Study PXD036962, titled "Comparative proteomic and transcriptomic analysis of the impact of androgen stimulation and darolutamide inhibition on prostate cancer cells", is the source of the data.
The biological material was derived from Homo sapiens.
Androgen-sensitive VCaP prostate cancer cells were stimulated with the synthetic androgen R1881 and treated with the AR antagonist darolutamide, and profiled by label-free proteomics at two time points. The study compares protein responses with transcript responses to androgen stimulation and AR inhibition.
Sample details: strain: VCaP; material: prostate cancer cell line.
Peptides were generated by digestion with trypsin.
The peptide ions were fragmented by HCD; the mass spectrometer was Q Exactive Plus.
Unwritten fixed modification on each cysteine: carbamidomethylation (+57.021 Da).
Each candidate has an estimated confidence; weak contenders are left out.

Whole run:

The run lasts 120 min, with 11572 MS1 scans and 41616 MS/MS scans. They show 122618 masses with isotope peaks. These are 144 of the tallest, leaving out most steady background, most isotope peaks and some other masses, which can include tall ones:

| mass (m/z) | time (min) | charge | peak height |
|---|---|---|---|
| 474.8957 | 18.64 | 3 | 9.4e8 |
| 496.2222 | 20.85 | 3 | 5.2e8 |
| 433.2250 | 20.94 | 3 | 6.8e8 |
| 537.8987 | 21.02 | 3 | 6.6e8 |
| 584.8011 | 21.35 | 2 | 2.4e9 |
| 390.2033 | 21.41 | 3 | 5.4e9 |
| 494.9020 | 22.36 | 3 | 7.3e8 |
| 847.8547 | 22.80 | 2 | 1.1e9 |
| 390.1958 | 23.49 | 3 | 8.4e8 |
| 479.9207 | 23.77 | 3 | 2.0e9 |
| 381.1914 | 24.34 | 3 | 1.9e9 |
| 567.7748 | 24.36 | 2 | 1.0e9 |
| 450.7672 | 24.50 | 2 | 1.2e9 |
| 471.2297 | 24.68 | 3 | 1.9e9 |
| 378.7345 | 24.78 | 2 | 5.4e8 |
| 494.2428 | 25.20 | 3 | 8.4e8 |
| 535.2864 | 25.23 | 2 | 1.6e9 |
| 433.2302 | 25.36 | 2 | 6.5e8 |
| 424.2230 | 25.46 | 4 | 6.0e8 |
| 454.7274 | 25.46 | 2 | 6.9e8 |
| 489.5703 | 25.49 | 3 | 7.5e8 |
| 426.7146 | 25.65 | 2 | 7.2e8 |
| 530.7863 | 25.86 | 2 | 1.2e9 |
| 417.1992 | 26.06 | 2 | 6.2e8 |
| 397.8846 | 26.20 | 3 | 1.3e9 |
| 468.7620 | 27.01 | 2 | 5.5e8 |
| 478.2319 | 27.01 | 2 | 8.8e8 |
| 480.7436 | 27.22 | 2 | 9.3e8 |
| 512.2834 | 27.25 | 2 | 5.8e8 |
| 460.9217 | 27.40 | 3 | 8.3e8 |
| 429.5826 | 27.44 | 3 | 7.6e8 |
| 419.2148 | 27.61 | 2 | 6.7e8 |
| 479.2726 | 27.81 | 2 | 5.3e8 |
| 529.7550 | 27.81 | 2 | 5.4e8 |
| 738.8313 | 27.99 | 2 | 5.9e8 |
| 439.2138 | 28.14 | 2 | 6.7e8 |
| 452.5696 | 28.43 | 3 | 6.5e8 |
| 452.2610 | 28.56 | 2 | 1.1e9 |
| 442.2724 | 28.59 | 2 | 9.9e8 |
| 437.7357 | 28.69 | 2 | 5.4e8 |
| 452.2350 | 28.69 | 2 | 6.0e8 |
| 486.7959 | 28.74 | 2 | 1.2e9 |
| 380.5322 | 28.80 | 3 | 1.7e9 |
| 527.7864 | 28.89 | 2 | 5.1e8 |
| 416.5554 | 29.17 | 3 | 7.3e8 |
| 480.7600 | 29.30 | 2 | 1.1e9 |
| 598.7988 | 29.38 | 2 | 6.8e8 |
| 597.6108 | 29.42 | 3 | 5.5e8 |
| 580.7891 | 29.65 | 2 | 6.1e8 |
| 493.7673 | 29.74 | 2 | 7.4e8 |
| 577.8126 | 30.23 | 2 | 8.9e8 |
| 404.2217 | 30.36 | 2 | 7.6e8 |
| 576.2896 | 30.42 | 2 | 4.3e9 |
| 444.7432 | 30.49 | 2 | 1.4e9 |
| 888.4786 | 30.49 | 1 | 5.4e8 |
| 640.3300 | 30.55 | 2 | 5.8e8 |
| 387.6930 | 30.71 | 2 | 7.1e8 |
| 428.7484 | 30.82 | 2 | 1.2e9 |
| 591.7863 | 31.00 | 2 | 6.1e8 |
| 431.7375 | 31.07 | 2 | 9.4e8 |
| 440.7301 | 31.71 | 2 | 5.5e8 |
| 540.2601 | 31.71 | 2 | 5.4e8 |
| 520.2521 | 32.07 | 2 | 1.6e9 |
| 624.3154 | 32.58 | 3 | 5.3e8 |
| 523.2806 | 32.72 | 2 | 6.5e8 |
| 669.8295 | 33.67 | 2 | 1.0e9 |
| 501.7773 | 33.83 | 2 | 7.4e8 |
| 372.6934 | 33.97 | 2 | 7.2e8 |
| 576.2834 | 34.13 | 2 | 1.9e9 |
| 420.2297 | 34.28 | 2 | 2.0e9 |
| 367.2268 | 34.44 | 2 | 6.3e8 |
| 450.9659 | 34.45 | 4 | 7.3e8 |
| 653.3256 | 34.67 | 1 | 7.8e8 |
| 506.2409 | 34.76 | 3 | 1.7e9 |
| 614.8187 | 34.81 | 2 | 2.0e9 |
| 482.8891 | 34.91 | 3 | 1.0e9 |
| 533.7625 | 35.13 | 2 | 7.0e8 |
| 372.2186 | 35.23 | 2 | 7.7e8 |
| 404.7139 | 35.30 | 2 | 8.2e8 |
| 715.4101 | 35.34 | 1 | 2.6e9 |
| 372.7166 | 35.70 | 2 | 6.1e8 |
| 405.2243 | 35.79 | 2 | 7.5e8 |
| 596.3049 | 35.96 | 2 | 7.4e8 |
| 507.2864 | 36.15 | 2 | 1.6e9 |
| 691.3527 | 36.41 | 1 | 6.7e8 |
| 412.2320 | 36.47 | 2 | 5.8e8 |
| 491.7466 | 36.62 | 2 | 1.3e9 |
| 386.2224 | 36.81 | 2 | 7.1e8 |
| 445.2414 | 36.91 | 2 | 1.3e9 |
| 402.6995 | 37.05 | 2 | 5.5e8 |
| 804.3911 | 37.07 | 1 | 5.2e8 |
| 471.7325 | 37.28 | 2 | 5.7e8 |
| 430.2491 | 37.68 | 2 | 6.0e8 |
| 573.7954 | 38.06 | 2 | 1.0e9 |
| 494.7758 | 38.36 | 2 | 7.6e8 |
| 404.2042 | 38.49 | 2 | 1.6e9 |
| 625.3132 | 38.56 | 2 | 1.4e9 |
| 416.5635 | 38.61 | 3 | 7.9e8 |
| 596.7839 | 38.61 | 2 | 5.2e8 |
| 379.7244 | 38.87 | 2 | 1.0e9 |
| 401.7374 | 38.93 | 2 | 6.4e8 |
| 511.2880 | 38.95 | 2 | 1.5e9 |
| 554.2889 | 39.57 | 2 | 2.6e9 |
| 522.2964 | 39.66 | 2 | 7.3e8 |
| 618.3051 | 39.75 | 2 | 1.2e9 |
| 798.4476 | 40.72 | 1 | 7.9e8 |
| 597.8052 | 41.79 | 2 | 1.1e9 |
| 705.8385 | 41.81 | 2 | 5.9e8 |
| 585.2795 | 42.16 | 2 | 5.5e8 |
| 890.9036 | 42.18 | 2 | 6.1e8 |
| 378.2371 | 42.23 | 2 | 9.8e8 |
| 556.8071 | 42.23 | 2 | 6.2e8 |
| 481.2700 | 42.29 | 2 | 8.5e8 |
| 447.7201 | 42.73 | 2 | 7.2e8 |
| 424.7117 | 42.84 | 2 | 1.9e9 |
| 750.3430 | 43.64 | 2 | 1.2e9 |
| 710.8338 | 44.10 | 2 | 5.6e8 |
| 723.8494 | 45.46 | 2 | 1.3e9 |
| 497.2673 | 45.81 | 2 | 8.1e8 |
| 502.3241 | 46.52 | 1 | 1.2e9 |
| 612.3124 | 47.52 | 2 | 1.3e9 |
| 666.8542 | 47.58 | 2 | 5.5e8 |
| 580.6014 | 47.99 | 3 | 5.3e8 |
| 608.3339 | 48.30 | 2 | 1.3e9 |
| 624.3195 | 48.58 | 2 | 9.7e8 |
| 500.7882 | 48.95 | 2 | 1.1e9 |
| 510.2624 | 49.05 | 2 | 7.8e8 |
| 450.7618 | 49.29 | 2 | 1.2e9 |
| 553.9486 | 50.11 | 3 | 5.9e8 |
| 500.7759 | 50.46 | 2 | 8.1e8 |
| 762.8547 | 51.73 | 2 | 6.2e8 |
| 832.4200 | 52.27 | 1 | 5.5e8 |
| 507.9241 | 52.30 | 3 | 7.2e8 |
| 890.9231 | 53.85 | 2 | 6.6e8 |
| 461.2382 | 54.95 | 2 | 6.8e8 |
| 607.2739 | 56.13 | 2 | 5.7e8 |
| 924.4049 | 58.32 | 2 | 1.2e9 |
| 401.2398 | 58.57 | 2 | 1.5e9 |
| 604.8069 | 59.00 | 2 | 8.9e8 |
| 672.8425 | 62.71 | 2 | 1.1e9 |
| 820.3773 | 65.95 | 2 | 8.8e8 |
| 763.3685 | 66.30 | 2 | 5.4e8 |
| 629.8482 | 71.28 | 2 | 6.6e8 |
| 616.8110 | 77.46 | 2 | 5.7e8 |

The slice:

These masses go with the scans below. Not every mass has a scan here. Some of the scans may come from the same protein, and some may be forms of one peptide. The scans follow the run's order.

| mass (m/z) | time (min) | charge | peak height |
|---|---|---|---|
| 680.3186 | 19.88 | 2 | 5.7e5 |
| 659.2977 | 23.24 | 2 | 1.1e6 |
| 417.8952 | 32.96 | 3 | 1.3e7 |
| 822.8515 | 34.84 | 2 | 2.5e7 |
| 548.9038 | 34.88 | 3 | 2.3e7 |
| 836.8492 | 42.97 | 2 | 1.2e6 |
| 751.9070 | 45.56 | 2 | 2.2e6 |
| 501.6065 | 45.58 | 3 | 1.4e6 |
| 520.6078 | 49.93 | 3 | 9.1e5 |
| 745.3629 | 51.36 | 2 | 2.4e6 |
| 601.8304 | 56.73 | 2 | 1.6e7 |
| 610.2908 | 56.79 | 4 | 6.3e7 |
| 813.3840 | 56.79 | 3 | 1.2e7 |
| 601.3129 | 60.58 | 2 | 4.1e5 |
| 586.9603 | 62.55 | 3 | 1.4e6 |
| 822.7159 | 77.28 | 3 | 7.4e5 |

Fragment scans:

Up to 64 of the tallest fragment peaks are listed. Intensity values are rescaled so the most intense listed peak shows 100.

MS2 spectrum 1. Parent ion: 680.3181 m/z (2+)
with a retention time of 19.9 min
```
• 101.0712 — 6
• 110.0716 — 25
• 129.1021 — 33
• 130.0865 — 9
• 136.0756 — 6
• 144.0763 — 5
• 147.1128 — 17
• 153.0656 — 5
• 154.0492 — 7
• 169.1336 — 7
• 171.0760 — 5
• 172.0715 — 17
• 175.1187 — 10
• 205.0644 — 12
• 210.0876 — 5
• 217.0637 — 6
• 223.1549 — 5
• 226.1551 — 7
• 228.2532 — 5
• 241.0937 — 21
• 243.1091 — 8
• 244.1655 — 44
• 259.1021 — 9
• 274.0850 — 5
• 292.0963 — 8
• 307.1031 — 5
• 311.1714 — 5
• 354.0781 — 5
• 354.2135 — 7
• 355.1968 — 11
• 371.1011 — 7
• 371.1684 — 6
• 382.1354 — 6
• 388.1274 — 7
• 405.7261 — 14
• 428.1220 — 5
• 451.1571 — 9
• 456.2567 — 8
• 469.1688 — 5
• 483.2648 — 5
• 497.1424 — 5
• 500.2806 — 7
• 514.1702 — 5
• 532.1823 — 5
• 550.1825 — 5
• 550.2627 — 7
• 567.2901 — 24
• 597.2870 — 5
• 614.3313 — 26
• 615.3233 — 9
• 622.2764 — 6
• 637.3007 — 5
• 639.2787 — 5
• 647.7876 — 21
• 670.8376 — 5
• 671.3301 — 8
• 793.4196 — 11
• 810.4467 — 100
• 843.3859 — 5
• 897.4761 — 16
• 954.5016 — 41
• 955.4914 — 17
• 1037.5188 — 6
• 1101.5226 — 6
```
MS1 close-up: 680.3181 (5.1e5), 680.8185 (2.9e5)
Fragment assignments:
147.1128 → y1 +K
244.1655 → y2 +P
500.2806 → y4 +QQ
614.3313 → y5 +N
810.4467 → y7 +PV
405.7261 → y7^2
897.4761 → y8 +S
954.5016 → y9 +G
1101.5226 → y10 +M[Oxidation]
172.0715 → b2 +NG
259.1021 → b3 +S
129.1021 → y1-H2O
130.0865 → y1-NH3
226.1551 → y2-H2O
354.2135 → y3-H2O
355.1968 → y3-NH3
793.4196 → y7-NH3
241.0937 → b3-H2O
388.1274 → b4-H2O
532.1823 → b6-H2O
144.0763 → a2
205.0644 → int M[Oxidation]G
243.1091 → int NQ
274.0850 → int GSM[Oxidation]-H2O
292.0963 → int GSM[Oxidation]
311.1714 → int PVN
371.1684 → int NQQ
567.2901 → int PVNQQ
101.0712 → immonium Q
Peptide matches:
#1 NGSM[Oxidation]GSPVNQQPK (confidence 99%)

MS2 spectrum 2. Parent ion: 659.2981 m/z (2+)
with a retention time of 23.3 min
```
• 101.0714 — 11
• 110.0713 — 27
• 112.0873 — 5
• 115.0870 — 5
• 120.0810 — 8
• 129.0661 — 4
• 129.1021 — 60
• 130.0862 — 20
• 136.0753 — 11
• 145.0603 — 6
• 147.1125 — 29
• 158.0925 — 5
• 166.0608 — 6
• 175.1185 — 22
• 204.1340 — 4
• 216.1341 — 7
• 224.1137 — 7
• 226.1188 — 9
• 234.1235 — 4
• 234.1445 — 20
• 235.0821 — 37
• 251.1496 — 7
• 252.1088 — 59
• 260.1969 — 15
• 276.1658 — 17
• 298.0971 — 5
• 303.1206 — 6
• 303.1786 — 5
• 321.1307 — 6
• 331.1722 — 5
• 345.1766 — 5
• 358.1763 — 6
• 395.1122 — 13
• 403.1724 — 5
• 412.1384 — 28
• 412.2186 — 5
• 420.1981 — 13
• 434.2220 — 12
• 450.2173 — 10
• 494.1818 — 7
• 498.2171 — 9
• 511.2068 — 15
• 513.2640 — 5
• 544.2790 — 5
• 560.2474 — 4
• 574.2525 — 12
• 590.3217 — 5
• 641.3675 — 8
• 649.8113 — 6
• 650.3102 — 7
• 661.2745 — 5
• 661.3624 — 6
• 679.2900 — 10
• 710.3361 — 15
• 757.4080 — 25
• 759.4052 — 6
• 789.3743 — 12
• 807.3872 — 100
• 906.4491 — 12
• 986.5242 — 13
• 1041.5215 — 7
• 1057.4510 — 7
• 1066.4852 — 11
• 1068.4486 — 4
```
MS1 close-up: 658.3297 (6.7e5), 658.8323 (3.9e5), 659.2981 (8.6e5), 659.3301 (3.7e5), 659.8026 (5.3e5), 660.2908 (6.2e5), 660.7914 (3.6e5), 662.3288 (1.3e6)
Fragment assignments:
147.1125 → y1 +K
234.1445 → y2 +S
450.2173 → y4 +SE
710.3361 → y6 +PY
807.3872 → y7 +P
906.4491 → y8 +V
1066.4852 → y9 +C
252.1088 → b2 +NH
412.1384 → b3 +C
511.2068 → b4 +V
129.1021 → y1-H2O
130.0862 → y1-NH3
216.1341 → y2-H2O
345.1766 → y3-H2O
789.3743 → y7-H2O
235.0821 → b2-NH3
395.1122 → b3-NH3
494.1818 → b4-NH3
224.1137 → a2
298.0971 → int HC
358.1763 → int PPY
574.2525 → int PPYSE
110.0713 → immonium H
136.0753 → immonium Y
Peptide matches:
#1 NHCVPPYSESK (confidence 99%)

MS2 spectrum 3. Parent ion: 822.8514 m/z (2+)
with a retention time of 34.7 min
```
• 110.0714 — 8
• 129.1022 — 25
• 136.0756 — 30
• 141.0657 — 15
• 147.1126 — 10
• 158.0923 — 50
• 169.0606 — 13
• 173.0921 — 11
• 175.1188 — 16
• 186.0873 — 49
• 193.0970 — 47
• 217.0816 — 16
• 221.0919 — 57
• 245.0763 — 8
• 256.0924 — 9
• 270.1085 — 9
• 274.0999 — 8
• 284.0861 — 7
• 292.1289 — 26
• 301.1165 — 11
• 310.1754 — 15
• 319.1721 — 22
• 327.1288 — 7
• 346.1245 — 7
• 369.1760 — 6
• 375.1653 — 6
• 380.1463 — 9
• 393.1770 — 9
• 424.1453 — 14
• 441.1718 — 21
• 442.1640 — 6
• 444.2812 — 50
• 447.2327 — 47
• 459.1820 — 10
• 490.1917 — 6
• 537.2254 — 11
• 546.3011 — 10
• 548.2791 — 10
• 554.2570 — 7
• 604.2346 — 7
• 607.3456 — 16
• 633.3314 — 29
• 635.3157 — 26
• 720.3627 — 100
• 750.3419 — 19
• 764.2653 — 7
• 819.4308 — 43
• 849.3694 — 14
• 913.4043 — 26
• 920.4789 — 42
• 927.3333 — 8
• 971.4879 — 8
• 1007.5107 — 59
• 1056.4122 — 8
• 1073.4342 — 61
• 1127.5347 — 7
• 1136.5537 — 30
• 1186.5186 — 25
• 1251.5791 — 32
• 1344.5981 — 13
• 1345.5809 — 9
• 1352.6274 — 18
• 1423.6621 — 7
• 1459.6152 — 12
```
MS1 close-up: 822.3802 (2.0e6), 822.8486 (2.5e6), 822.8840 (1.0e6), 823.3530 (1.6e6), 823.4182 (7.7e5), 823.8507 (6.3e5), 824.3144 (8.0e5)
Fragment assignments:
147.1126 → y1 +K
310.1754 → y2 +Y
447.2327 → y3 +H
548.2791 → y4 +T
635.3157 → y5 +S
750.3419 → y6 +D
913.4043 → y7 +Y
1073.4342 → y8 +C
537.2254 → y8^2
1186.5186 → y9 +I
1344.5981 → y11 +GT
1459.6152 → y12 +D
186.0873 → b2 +NA
301.1165 → b3 +D
459.1820 → b5 +GT
129.1022 → y1-H2O
1056.4122 → y8-NH3
169.0606 → b2-NH3
284.0861 → b3-NH3
441.1718 → b5-H2O
554.2570 → b6-H2O
158.0923 → a2
110.0714 → immonium H
136.0756 → immonium Y
Peptide matches:
#1 NADGTICYDSTHYK (confidence 99%)

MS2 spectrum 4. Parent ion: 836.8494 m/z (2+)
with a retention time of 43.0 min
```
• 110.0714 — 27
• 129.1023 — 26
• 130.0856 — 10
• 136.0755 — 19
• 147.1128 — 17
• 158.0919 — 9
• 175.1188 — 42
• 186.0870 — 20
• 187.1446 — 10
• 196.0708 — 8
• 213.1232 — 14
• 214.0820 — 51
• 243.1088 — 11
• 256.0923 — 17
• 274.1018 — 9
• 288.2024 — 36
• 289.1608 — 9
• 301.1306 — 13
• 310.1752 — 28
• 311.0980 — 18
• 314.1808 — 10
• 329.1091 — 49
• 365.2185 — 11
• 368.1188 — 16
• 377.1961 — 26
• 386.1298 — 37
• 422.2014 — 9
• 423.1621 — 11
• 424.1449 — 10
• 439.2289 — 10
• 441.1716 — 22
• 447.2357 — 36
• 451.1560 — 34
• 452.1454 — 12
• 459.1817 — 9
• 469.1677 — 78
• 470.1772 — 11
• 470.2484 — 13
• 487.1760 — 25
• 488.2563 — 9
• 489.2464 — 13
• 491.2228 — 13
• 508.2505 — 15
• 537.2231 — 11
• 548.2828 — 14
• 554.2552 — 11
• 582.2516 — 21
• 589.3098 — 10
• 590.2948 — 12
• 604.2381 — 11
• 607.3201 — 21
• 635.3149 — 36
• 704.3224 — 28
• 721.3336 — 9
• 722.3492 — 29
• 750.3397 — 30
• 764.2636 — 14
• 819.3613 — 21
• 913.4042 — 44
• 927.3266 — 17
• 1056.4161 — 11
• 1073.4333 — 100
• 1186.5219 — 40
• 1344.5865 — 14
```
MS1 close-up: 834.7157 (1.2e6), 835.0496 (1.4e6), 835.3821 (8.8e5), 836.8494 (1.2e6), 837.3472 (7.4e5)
Relative to scan 3, the neutral mass is about 28.00 Da heavier. Shared peaks include scan 3's y4, y5, y6, y7, y8, y8^2, y9 and y11. Shifted by that mass: scan 3's b2 to 214.0820, b3 to 329.1091, b5 to 487.1760.
Fragment assignments:
147.1128 → y1 +K
310.1752 → y2 +Y
447.2357 → y3 +H
548.2828 → y4 +T
635.3149 → y5 +S
750.3397 → y6 +D
913.4042 → y7 +Y
1073.4333 → y8 +C
537.2231 → y8^2
1186.5219 → y9 +I
1344.5865 → y11 +GT
214.0820 → b2 +[Formyl]-NA
329.1091 → b3 +D
386.1298 → b4 +G
487.1760 → b5 +T
129.1023 → y1-H2O
130.0856 → y1-NH3
1056.4161 → y8-NH3
196.0708 → b2-H2O
311.0980 → b3-H2O
368.1188 → b4-H2O
469.1677 → b5-H2O
582.2516 → b6-H2O
186.0870 → a2
459.1817 → a5
256.0923 → int DGT-H2O
274.1018 → int DGT
301.1306 → int HY
441.1716 → int DSTH
110.0714 → immonium H
136.0755 → immonium Y
Peptide matches:
#1 [Formyl]-NADGTICYDSTHYK (confidence 85%)
#2 something else (confidence 15%)

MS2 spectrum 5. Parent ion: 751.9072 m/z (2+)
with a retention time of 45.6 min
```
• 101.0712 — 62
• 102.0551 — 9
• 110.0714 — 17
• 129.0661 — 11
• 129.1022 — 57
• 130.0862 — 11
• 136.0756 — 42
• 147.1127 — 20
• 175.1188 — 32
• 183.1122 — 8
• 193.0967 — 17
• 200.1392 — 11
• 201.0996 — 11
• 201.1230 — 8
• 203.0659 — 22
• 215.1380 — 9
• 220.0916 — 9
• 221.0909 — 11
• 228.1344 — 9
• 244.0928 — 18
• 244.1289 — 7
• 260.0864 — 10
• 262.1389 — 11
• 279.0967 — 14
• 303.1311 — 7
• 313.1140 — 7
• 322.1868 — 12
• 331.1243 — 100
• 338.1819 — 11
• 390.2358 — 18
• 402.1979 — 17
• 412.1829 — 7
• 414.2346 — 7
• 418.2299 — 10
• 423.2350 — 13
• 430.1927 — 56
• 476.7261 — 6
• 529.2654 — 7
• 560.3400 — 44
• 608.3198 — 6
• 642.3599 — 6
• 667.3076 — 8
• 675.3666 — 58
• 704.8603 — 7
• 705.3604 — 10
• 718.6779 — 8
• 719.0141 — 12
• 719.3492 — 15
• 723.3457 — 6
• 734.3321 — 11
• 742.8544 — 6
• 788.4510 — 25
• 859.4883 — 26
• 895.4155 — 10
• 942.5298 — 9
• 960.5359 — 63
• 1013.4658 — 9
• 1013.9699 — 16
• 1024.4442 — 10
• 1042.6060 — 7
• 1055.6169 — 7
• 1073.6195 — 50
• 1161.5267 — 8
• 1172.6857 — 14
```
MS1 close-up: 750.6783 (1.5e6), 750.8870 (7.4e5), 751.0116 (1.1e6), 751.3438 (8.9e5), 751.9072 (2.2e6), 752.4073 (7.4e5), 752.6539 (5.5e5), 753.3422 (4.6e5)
Fragment assignments:
147.1127 → y1 +K
262.1389 → y2 +D
390.2358 → y3 +K
560.3400 → y5 +GI
675.3666 → y6 +N[Deamidated]
788.4510 → y7 +I
859.4883 → y8 +A
960.5359 → y9 +T
1073.6195 → y10 +I
1172.6857 → y11 +V
203.0659 → b2 +SD
331.1243 → b3 +Q
430.1927 → b4 +V
129.1022 → y1-H2O
130.0862 → y1-NH3
244.1289 → y2-H2O
942.5298 → y9-H2O
1055.6169 → y10-H2O
642.3599 → y12-NH3^2
313.1140 → b3-H2O
412.1829 → b4-H2O
303.1311 → a3
402.1979 → a4
200.1392 → int QV-CO
215.1380 → int IT
228.1344 → int QV
244.0928 → int DQ
414.2346 → int N[Deamidated]GIK
101.0712 → immonium Q
Peptide matches:
#1 SDQVITAIN[Deamidated]GIKDK (confidence 99%)

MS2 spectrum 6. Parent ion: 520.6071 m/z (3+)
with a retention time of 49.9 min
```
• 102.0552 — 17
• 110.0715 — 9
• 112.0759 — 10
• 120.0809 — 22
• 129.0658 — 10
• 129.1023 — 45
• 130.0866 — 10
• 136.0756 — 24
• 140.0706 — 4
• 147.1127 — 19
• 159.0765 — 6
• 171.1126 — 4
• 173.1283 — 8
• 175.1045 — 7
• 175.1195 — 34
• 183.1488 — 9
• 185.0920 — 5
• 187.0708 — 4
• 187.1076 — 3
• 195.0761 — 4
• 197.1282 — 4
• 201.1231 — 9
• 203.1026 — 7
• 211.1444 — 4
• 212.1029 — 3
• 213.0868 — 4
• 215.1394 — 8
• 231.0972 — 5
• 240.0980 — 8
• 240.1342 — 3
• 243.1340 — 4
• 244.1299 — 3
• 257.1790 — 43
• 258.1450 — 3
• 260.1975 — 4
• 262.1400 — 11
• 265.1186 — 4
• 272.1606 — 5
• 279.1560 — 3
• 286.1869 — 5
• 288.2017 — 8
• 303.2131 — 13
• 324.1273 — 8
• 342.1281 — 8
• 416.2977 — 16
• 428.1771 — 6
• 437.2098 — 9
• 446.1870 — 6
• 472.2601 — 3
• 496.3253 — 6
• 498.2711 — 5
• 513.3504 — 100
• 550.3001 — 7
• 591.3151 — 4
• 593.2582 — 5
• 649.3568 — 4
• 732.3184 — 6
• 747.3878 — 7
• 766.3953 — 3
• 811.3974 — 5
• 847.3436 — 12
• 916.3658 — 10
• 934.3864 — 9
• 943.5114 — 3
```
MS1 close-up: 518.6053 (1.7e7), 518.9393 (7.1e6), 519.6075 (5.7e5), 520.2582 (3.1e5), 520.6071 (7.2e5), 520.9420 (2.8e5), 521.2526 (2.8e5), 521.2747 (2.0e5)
Fragment assignments:
175.1195 → y1 +R
303.2131 → y2 +K
416.2977 → y3 +I
513.3504 → y4 +P
257.1790 → y4^2
943.5114 → y8
472.2601 → y8^2
231.0972 → b2 +ET
342.1281 → b3 +E[Dehydrated]
732.3184 → b6 +FKD
847.3436 → b7 +D
934.3864 → b8 +S
286.1869 → y2-NH3
496.3253 → y4-NH3
213.0868 → b2-H2O
916.3658 → b8-H2O
102.0552 → a1
203.1026 → a2
173.1283 → int SL-CO
183.1488 → int LP-CO
201.1231 → int SL
211.1444 → int LP
244.1299 → int KD
446.1870 → int KDDS
120.0809 → immonium F
Peptide matches:
#1 ETE[Dehydrated]FKDDSLPIKR (confidence 25%)
#2 E[Dehydrated]TEFKDDSLPIKR (confidence 25%)
#3 ET[Dehydrated]EFKDDSLPIKR (confidence 20%)
#4 ETEFKDD[Dehydrated]SLPIKR (confidence 5%)
#5 something else (confidence 25%)
Too few site-determining ions to place the modification firmly.

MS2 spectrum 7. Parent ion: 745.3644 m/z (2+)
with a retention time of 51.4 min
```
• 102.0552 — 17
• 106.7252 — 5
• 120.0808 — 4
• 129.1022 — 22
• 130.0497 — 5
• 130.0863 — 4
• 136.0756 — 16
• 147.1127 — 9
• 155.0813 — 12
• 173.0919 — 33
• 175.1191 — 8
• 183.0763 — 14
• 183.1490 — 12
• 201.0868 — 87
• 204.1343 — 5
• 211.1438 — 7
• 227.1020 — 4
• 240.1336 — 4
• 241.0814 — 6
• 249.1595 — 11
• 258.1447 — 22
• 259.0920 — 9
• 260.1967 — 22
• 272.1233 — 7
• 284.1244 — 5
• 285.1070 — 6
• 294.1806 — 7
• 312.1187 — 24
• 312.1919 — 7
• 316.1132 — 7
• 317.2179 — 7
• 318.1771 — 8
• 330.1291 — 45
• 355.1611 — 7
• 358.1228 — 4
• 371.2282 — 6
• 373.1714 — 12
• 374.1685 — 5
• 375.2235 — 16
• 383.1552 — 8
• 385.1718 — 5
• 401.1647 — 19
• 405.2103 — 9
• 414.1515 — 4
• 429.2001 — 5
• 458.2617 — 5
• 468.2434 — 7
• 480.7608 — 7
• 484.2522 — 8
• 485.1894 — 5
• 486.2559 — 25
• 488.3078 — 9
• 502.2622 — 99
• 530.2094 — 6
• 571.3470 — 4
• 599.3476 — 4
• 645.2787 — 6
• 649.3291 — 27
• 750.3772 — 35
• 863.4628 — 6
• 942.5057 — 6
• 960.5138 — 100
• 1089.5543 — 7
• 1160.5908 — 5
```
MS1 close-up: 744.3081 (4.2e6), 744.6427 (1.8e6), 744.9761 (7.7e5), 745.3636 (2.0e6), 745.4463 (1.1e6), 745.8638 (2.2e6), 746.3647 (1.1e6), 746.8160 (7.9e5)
Fragment assignments:
147.1127 → y1 +K
204.1343 → y2 +G
318.1771 → y4 +GG
405.2103 → y5 +S
502.2622 → y6 +P
649.3291 → y7 +F
750.3772 → y8 +T
863.4628 → y9 +I
960.5138 → y10 +P
480.7608 → y10^2
1089.5543 → y11 +E
1160.5908 → y12 +A
201.0868 → b2 +AE
330.1291 → b3 +E
401.1647 → b4 +A
530.2094 → b5 +E
129.1022 → y1-H2O
130.0863 → y1-NH3
484.2522 → y6-H2O
942.5057 → y10-H2O
183.0763 → b2-H2O
312.1187 → b3-H2O
383.1552 → b4-H2O
173.0919 → a2
373.1714 → a4
183.1490 → int PI-CO
211.1438 → int PI
227.1020 → int EP
241.0814 → int EE-H2O
259.0920 → int EE
294.1806 → int PIT-H2O
312.1919 → int PIT
102.0552 → immonium E
120.0808 → immonium F
Peptide matches:
#1 AEEAEPITFPSGGGK (confidence 99%)

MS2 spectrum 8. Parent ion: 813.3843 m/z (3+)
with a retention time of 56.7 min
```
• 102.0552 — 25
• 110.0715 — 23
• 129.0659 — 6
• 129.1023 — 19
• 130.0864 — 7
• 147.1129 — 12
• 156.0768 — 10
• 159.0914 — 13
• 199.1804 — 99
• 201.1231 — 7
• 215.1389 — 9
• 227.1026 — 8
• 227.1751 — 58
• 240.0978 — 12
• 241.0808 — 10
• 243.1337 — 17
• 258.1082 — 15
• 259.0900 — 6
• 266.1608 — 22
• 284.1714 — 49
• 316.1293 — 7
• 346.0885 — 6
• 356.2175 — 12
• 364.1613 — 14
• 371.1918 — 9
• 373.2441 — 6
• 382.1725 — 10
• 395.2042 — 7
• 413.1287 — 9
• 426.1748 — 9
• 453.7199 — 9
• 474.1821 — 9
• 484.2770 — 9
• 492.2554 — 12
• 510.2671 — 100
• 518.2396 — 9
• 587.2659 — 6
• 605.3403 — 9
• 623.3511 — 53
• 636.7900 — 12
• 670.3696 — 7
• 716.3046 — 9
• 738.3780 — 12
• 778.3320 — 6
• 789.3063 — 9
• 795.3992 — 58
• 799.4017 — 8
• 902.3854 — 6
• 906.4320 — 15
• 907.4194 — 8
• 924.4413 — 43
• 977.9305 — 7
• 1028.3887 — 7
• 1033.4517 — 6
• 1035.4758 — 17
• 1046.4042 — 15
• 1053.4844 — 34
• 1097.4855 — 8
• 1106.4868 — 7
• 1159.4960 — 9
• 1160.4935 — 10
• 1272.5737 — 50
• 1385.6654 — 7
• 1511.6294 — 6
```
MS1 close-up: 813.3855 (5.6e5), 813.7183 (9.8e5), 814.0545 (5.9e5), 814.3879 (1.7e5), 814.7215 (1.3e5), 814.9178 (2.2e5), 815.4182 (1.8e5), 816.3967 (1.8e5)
Fragment assignments:
147.1129 → y1 +K
284.1714 → y2 +H
510.2671 → y4 +PE
623.3511 → y5 +L
738.3780 → y6 +D
795.3992 → y7 +G
924.4413 → y8 +E
1053.4844 → y9 +E
977.9305 → y16^2
1106.4868 → y18^2 +EQ
227.1751 → b2 +LL
356.2175 → b3 +E
484.2770 → b4 +Q
799.4017 → b6 +WE
1272.5737 → b10
636.7900 → b10^2
1385.6654 → b11 +I
129.1023 → y1-H2O
130.0864 → y1-NH3
266.1608 → y2-H2O
395.2042 → y3-H2O
492.2554 → y4-H2O
605.3403 → y5-H2O
906.4320 → y8-H2O
907.4194 → y8-NH3
453.7199 → y8-H2O^2
1035.4758 → y9-H2O
518.2396 → y9-H2O^2
1033.4517 → y17-NH3^2
1097.4855 → y18-H2O^2
199.1804 → a2
215.1389 → int LE-CO
227.1026 → int PE
240.0978 → int EQ-H2O
241.0808 → int EE-H2O
243.1337 → int LE
258.1082 → int EQ
259.0900 → int EE
316.1293 → int WE
346.0885 → int DDD
364.1613 → int PEH
371.1918 → int LEQ
474.1821 → int KDDD
102.0552 → immonium E
110.0715 → immonium H
159.0914 → immonium W
Peptide matches:
#1 LLEQWEKDDDIEEGDLPEHK (confidence 99%)

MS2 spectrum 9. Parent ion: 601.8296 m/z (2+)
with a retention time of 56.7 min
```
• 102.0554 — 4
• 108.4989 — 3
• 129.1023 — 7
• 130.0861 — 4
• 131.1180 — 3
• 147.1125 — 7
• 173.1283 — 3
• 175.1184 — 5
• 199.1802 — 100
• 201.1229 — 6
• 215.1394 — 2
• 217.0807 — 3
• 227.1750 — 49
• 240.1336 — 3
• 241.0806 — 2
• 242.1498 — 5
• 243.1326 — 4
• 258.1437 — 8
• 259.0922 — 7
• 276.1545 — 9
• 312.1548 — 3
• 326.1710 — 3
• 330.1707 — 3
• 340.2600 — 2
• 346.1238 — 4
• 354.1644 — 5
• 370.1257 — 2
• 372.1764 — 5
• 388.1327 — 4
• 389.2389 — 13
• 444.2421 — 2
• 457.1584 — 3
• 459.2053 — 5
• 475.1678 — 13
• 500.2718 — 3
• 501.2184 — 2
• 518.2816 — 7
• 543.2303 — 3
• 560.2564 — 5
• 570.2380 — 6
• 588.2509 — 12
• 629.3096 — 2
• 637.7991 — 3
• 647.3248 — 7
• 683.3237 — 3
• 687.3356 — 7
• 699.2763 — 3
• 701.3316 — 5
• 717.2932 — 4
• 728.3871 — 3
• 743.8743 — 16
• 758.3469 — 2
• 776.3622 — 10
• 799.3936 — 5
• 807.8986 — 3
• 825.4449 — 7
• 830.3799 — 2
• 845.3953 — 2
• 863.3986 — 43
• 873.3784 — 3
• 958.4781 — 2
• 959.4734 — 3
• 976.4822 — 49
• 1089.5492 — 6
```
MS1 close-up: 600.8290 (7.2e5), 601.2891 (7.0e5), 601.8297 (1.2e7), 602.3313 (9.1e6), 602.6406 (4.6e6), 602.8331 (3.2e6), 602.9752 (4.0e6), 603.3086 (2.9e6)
Fragment assignments:
147.1125 → y1 +K
276.1545 → y2 +E
389.2389 → y3 +I
518.2816 → y4 +E
647.3248 → y5 +E
776.3622 → y6 +E
863.3986 → y7 +S
976.4822 → y8 +L
227.1750 → b2 +LL
340.2600 → b3 +L
129.1023 → y1-H2O
130.0861 → y1-NH3
258.1437 → y2-H2O
500.2718 → y4-H2O
629.3096 → y5-H2O
845.3953 → y7-H2O
958.4781 → y8-H2O
199.1802 → a2
173.1283 → int LS-CO
201.1229 → int LS
215.1394 → int EI-CO
217.0807 → int SE
241.0806 → int EE-H2O
243.1326 → int EI
259.0922 → int EE
346.1238 → int SEE
354.1644 → int EEI-H2O
370.1257 → int EEE-H2O
372.1764 → int EEI
388.1327 → int EEE
459.2053 → int LSEE
475.1678 → int SEEE
501.2184 → int EEEI
102.0554 → immonium E
Peptide matches:
#1 LLLSEEEIEK (confidence 99%)

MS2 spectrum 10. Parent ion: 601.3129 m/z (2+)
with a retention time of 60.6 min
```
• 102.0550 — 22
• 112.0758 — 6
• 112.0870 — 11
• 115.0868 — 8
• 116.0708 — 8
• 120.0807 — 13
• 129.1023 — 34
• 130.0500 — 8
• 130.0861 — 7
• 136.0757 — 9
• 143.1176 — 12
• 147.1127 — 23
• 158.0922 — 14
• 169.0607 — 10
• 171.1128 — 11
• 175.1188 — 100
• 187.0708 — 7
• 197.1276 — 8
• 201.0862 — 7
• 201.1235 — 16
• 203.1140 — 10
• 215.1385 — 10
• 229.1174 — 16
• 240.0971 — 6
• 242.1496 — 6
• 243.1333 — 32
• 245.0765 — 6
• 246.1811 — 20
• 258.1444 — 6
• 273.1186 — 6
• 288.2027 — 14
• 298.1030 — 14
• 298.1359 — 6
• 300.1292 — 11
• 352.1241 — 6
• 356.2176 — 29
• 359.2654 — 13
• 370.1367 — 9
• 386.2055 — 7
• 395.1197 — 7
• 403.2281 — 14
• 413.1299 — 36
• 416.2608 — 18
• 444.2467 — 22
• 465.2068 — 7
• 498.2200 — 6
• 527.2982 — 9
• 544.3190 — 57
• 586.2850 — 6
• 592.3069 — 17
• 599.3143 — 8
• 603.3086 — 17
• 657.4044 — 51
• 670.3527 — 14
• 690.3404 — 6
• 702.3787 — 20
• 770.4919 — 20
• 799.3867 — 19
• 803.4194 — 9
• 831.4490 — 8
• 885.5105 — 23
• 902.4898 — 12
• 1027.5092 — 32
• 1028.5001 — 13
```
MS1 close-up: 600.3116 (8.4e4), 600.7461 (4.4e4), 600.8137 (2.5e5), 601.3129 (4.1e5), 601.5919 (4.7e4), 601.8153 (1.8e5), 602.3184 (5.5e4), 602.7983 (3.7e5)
Fragment assignments:
175.1188 → y1 +R
403.2281 → y3 +LD
603.3086 → y5 +AE
702.3787 → y6 +V
902.4898 → y8 +SI
300.1292 → b2 +[Formyl]-RD
599.3143 → b5 +SIV
670.3527 → b6 +A
799.3867 → b7 +E
1027.5092 → b9 +LD
158.0922 → y1-NH3
273.1186 → y2-NH3
386.2055 → y3-NH3
586.2850 → y5-NH3
370.1367 → b3-NH3
592.3069 → p-H2O^2
102.0550 → immonium E
112.0870 → immonium R-NH3
Peptide matches:
#1 [Formyl]-RDSIVAELDR (confidence 80%)
#2 something else (confidence 20%)

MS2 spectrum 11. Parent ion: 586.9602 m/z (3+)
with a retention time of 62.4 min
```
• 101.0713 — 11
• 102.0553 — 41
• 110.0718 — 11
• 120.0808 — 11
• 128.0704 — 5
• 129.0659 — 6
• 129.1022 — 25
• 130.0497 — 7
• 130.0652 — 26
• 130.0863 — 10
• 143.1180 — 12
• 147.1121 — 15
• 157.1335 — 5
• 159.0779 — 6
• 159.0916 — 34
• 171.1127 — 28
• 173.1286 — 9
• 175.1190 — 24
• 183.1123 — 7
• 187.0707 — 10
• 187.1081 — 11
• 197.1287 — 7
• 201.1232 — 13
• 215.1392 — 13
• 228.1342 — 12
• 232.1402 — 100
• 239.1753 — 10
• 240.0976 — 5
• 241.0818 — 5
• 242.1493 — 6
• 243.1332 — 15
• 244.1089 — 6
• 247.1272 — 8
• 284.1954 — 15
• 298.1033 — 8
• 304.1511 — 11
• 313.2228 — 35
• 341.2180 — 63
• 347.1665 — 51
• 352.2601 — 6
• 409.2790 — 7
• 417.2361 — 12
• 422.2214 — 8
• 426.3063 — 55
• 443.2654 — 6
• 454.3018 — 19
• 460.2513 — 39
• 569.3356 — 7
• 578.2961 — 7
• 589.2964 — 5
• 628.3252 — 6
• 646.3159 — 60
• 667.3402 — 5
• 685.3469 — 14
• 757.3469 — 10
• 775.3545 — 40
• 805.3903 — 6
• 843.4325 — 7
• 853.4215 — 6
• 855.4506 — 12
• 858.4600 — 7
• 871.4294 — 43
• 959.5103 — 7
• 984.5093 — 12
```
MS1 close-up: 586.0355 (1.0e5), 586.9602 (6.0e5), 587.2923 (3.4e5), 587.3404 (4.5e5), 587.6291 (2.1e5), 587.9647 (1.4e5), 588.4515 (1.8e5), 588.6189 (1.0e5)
Fragment assignments:
175.1190 → y1 +R
232.1402 → y2 +G
347.1665 → y3 +N[Deamidated]
460.2513 → y4 +L
589.2964 → y5 +E
646.3159 → y6 +G
775.3545 → y7 +E
628.3252 → b5
685.3469 → b6 +G
871.4294 → b7 +W
984.5093 → b8 +L
757.3469 → y7-H2O
667.3402 → b6-H2O
853.4215 → b7-H2O
843.4325 → a7
159.0779 → int EG-CO
187.0707 → int EG
215.1392 → int LE-CO
242.1493 → int LQ
243.1332 → int LE
244.1089 → int GW
101.0713 → immonium Q
102.0553 → immonium E
159.0916 → immonium W
Peptide matches:
#1 KLQEEGWLEGELN[Deamidated]GR (confidence 99%)

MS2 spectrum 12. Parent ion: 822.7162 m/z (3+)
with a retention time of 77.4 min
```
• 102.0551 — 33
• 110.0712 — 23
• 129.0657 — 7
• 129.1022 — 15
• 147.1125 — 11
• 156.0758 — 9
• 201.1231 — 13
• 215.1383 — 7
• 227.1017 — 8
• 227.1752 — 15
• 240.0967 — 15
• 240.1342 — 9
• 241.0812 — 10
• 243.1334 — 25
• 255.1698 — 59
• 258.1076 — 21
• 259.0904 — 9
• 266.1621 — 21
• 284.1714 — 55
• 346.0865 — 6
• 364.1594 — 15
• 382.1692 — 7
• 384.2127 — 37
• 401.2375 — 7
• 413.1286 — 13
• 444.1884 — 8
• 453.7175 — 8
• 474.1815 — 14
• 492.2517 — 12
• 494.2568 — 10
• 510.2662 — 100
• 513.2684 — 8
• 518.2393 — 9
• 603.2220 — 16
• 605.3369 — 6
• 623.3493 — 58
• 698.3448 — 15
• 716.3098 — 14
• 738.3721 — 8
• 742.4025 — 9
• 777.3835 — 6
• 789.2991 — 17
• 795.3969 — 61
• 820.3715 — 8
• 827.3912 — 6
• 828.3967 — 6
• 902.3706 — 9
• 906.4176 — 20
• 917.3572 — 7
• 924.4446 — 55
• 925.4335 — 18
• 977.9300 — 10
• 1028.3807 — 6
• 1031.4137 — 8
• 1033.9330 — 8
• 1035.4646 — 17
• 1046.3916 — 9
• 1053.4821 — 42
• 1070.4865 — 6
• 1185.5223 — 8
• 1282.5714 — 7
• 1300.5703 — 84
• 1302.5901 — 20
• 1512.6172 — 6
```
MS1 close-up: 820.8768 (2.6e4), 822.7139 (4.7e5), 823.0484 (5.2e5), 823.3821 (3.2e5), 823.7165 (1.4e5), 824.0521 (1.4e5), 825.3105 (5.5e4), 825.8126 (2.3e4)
Relative to scan 8, this peptide measures about 28.00 Da heavier. Shared peaks include that scan's y2, y4, y5, y6, y7, y8, y9 and y16^2. Shifted by that mass: scan 8's b2 to 255.1698, b3 to 384.2127, b6 to 827.3912, b10 to 1300.5703.
Fragment assignments:
147.1125 → y1 +K
284.1714 → y2 +H
510.2662 → y4 +PE
623.3493 → y5 +L
738.3721 → y6 +D
795.3969 → y7 +G
924.4446 → y8 +E
1053.4821 → y9 +E
820.3715 → y14^2
977.9300 → y16^2 +WE
255.1698 → b2 +[Formyl]-LL
384.2127 → b3 +E
698.3448 → b5 +QW
827.3912 → b6 +E
1300.5703 → b10
129.1022 → y1-H2O
266.1621 → y2-H2O
492.2517 → y4-H2O
605.3369 → y5-H2O
777.3835 → y7-H2O
453.7175 → y8-H2O^2
1035.4646 → y9-H2O
518.2393 → y9-H2O^2
494.2568 → b4-H2O
227.1752 → a2
215.1383 → int LE-CO
227.1017 → int PE
240.0967 → int EQ-H2O
241.0812 → int EE-H2O
243.1334 → int LE
258.1076 → int EQ
259.0904 → int EE
346.0865 → int DDD
364.1594 → int PEH
444.1884 → int EQW
474.1815 → int KDDD
102.0551 → immonium E
110.0712 → immonium H
828.3967 → b6 M+1
Peptide matches:
#1 [Formyl]-LLEQWEKDDDIEEGDLPEHK (confidence 85%)
#2 something else (confidence 15%)

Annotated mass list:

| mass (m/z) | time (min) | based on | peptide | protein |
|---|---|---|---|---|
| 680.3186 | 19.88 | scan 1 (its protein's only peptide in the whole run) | NGSM[Oxidation]GSPVNQQPK | FAM219A (rests on one peptide) |
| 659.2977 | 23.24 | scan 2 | NHCVPPYSESK | DNTTIP2 |
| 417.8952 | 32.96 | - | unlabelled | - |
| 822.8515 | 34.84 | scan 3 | NADGTICYDSTHYK | AKR1A1 |
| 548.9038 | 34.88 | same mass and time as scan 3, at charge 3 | NADGTICYDSTHYK | AKR1A1 |
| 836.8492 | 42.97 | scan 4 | [Formyl]-NADGTICYDSTHYK | AKR1A1 |
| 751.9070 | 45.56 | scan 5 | SDQVITAIN[Deamidated]GIKDK | PNPT1 |
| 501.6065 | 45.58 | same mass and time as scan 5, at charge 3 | SDQVITAIN[Deamidated]GIKDK | PNPT1 |
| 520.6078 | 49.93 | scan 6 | ETE[Dehydrated]FKDDSLPIKR (only a guess) | CD2AP, if the peptide is right |
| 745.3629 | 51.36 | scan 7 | AEEAEPITFPSGGGK | STRN3 |
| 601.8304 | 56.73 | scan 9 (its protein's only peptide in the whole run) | LLLSEEEIEK | PPCS (rests on one peptide) |
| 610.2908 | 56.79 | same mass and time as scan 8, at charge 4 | LLEQWEKDDDIEEGDLPEHK | MESD |
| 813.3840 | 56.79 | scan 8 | LLEQWEKDDDIEEGDLPEHK | MESD |
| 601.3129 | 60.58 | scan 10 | [Formyl]-RDSIVAELDR (uncertain) | COPE, if the peptide is right |
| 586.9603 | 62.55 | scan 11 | KLQEEGWLEGELN[Deamidated]GR | CD2AP |
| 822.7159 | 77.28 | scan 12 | [Formyl]-LLEQWEKDDDIEEGDLPEHK | MESD |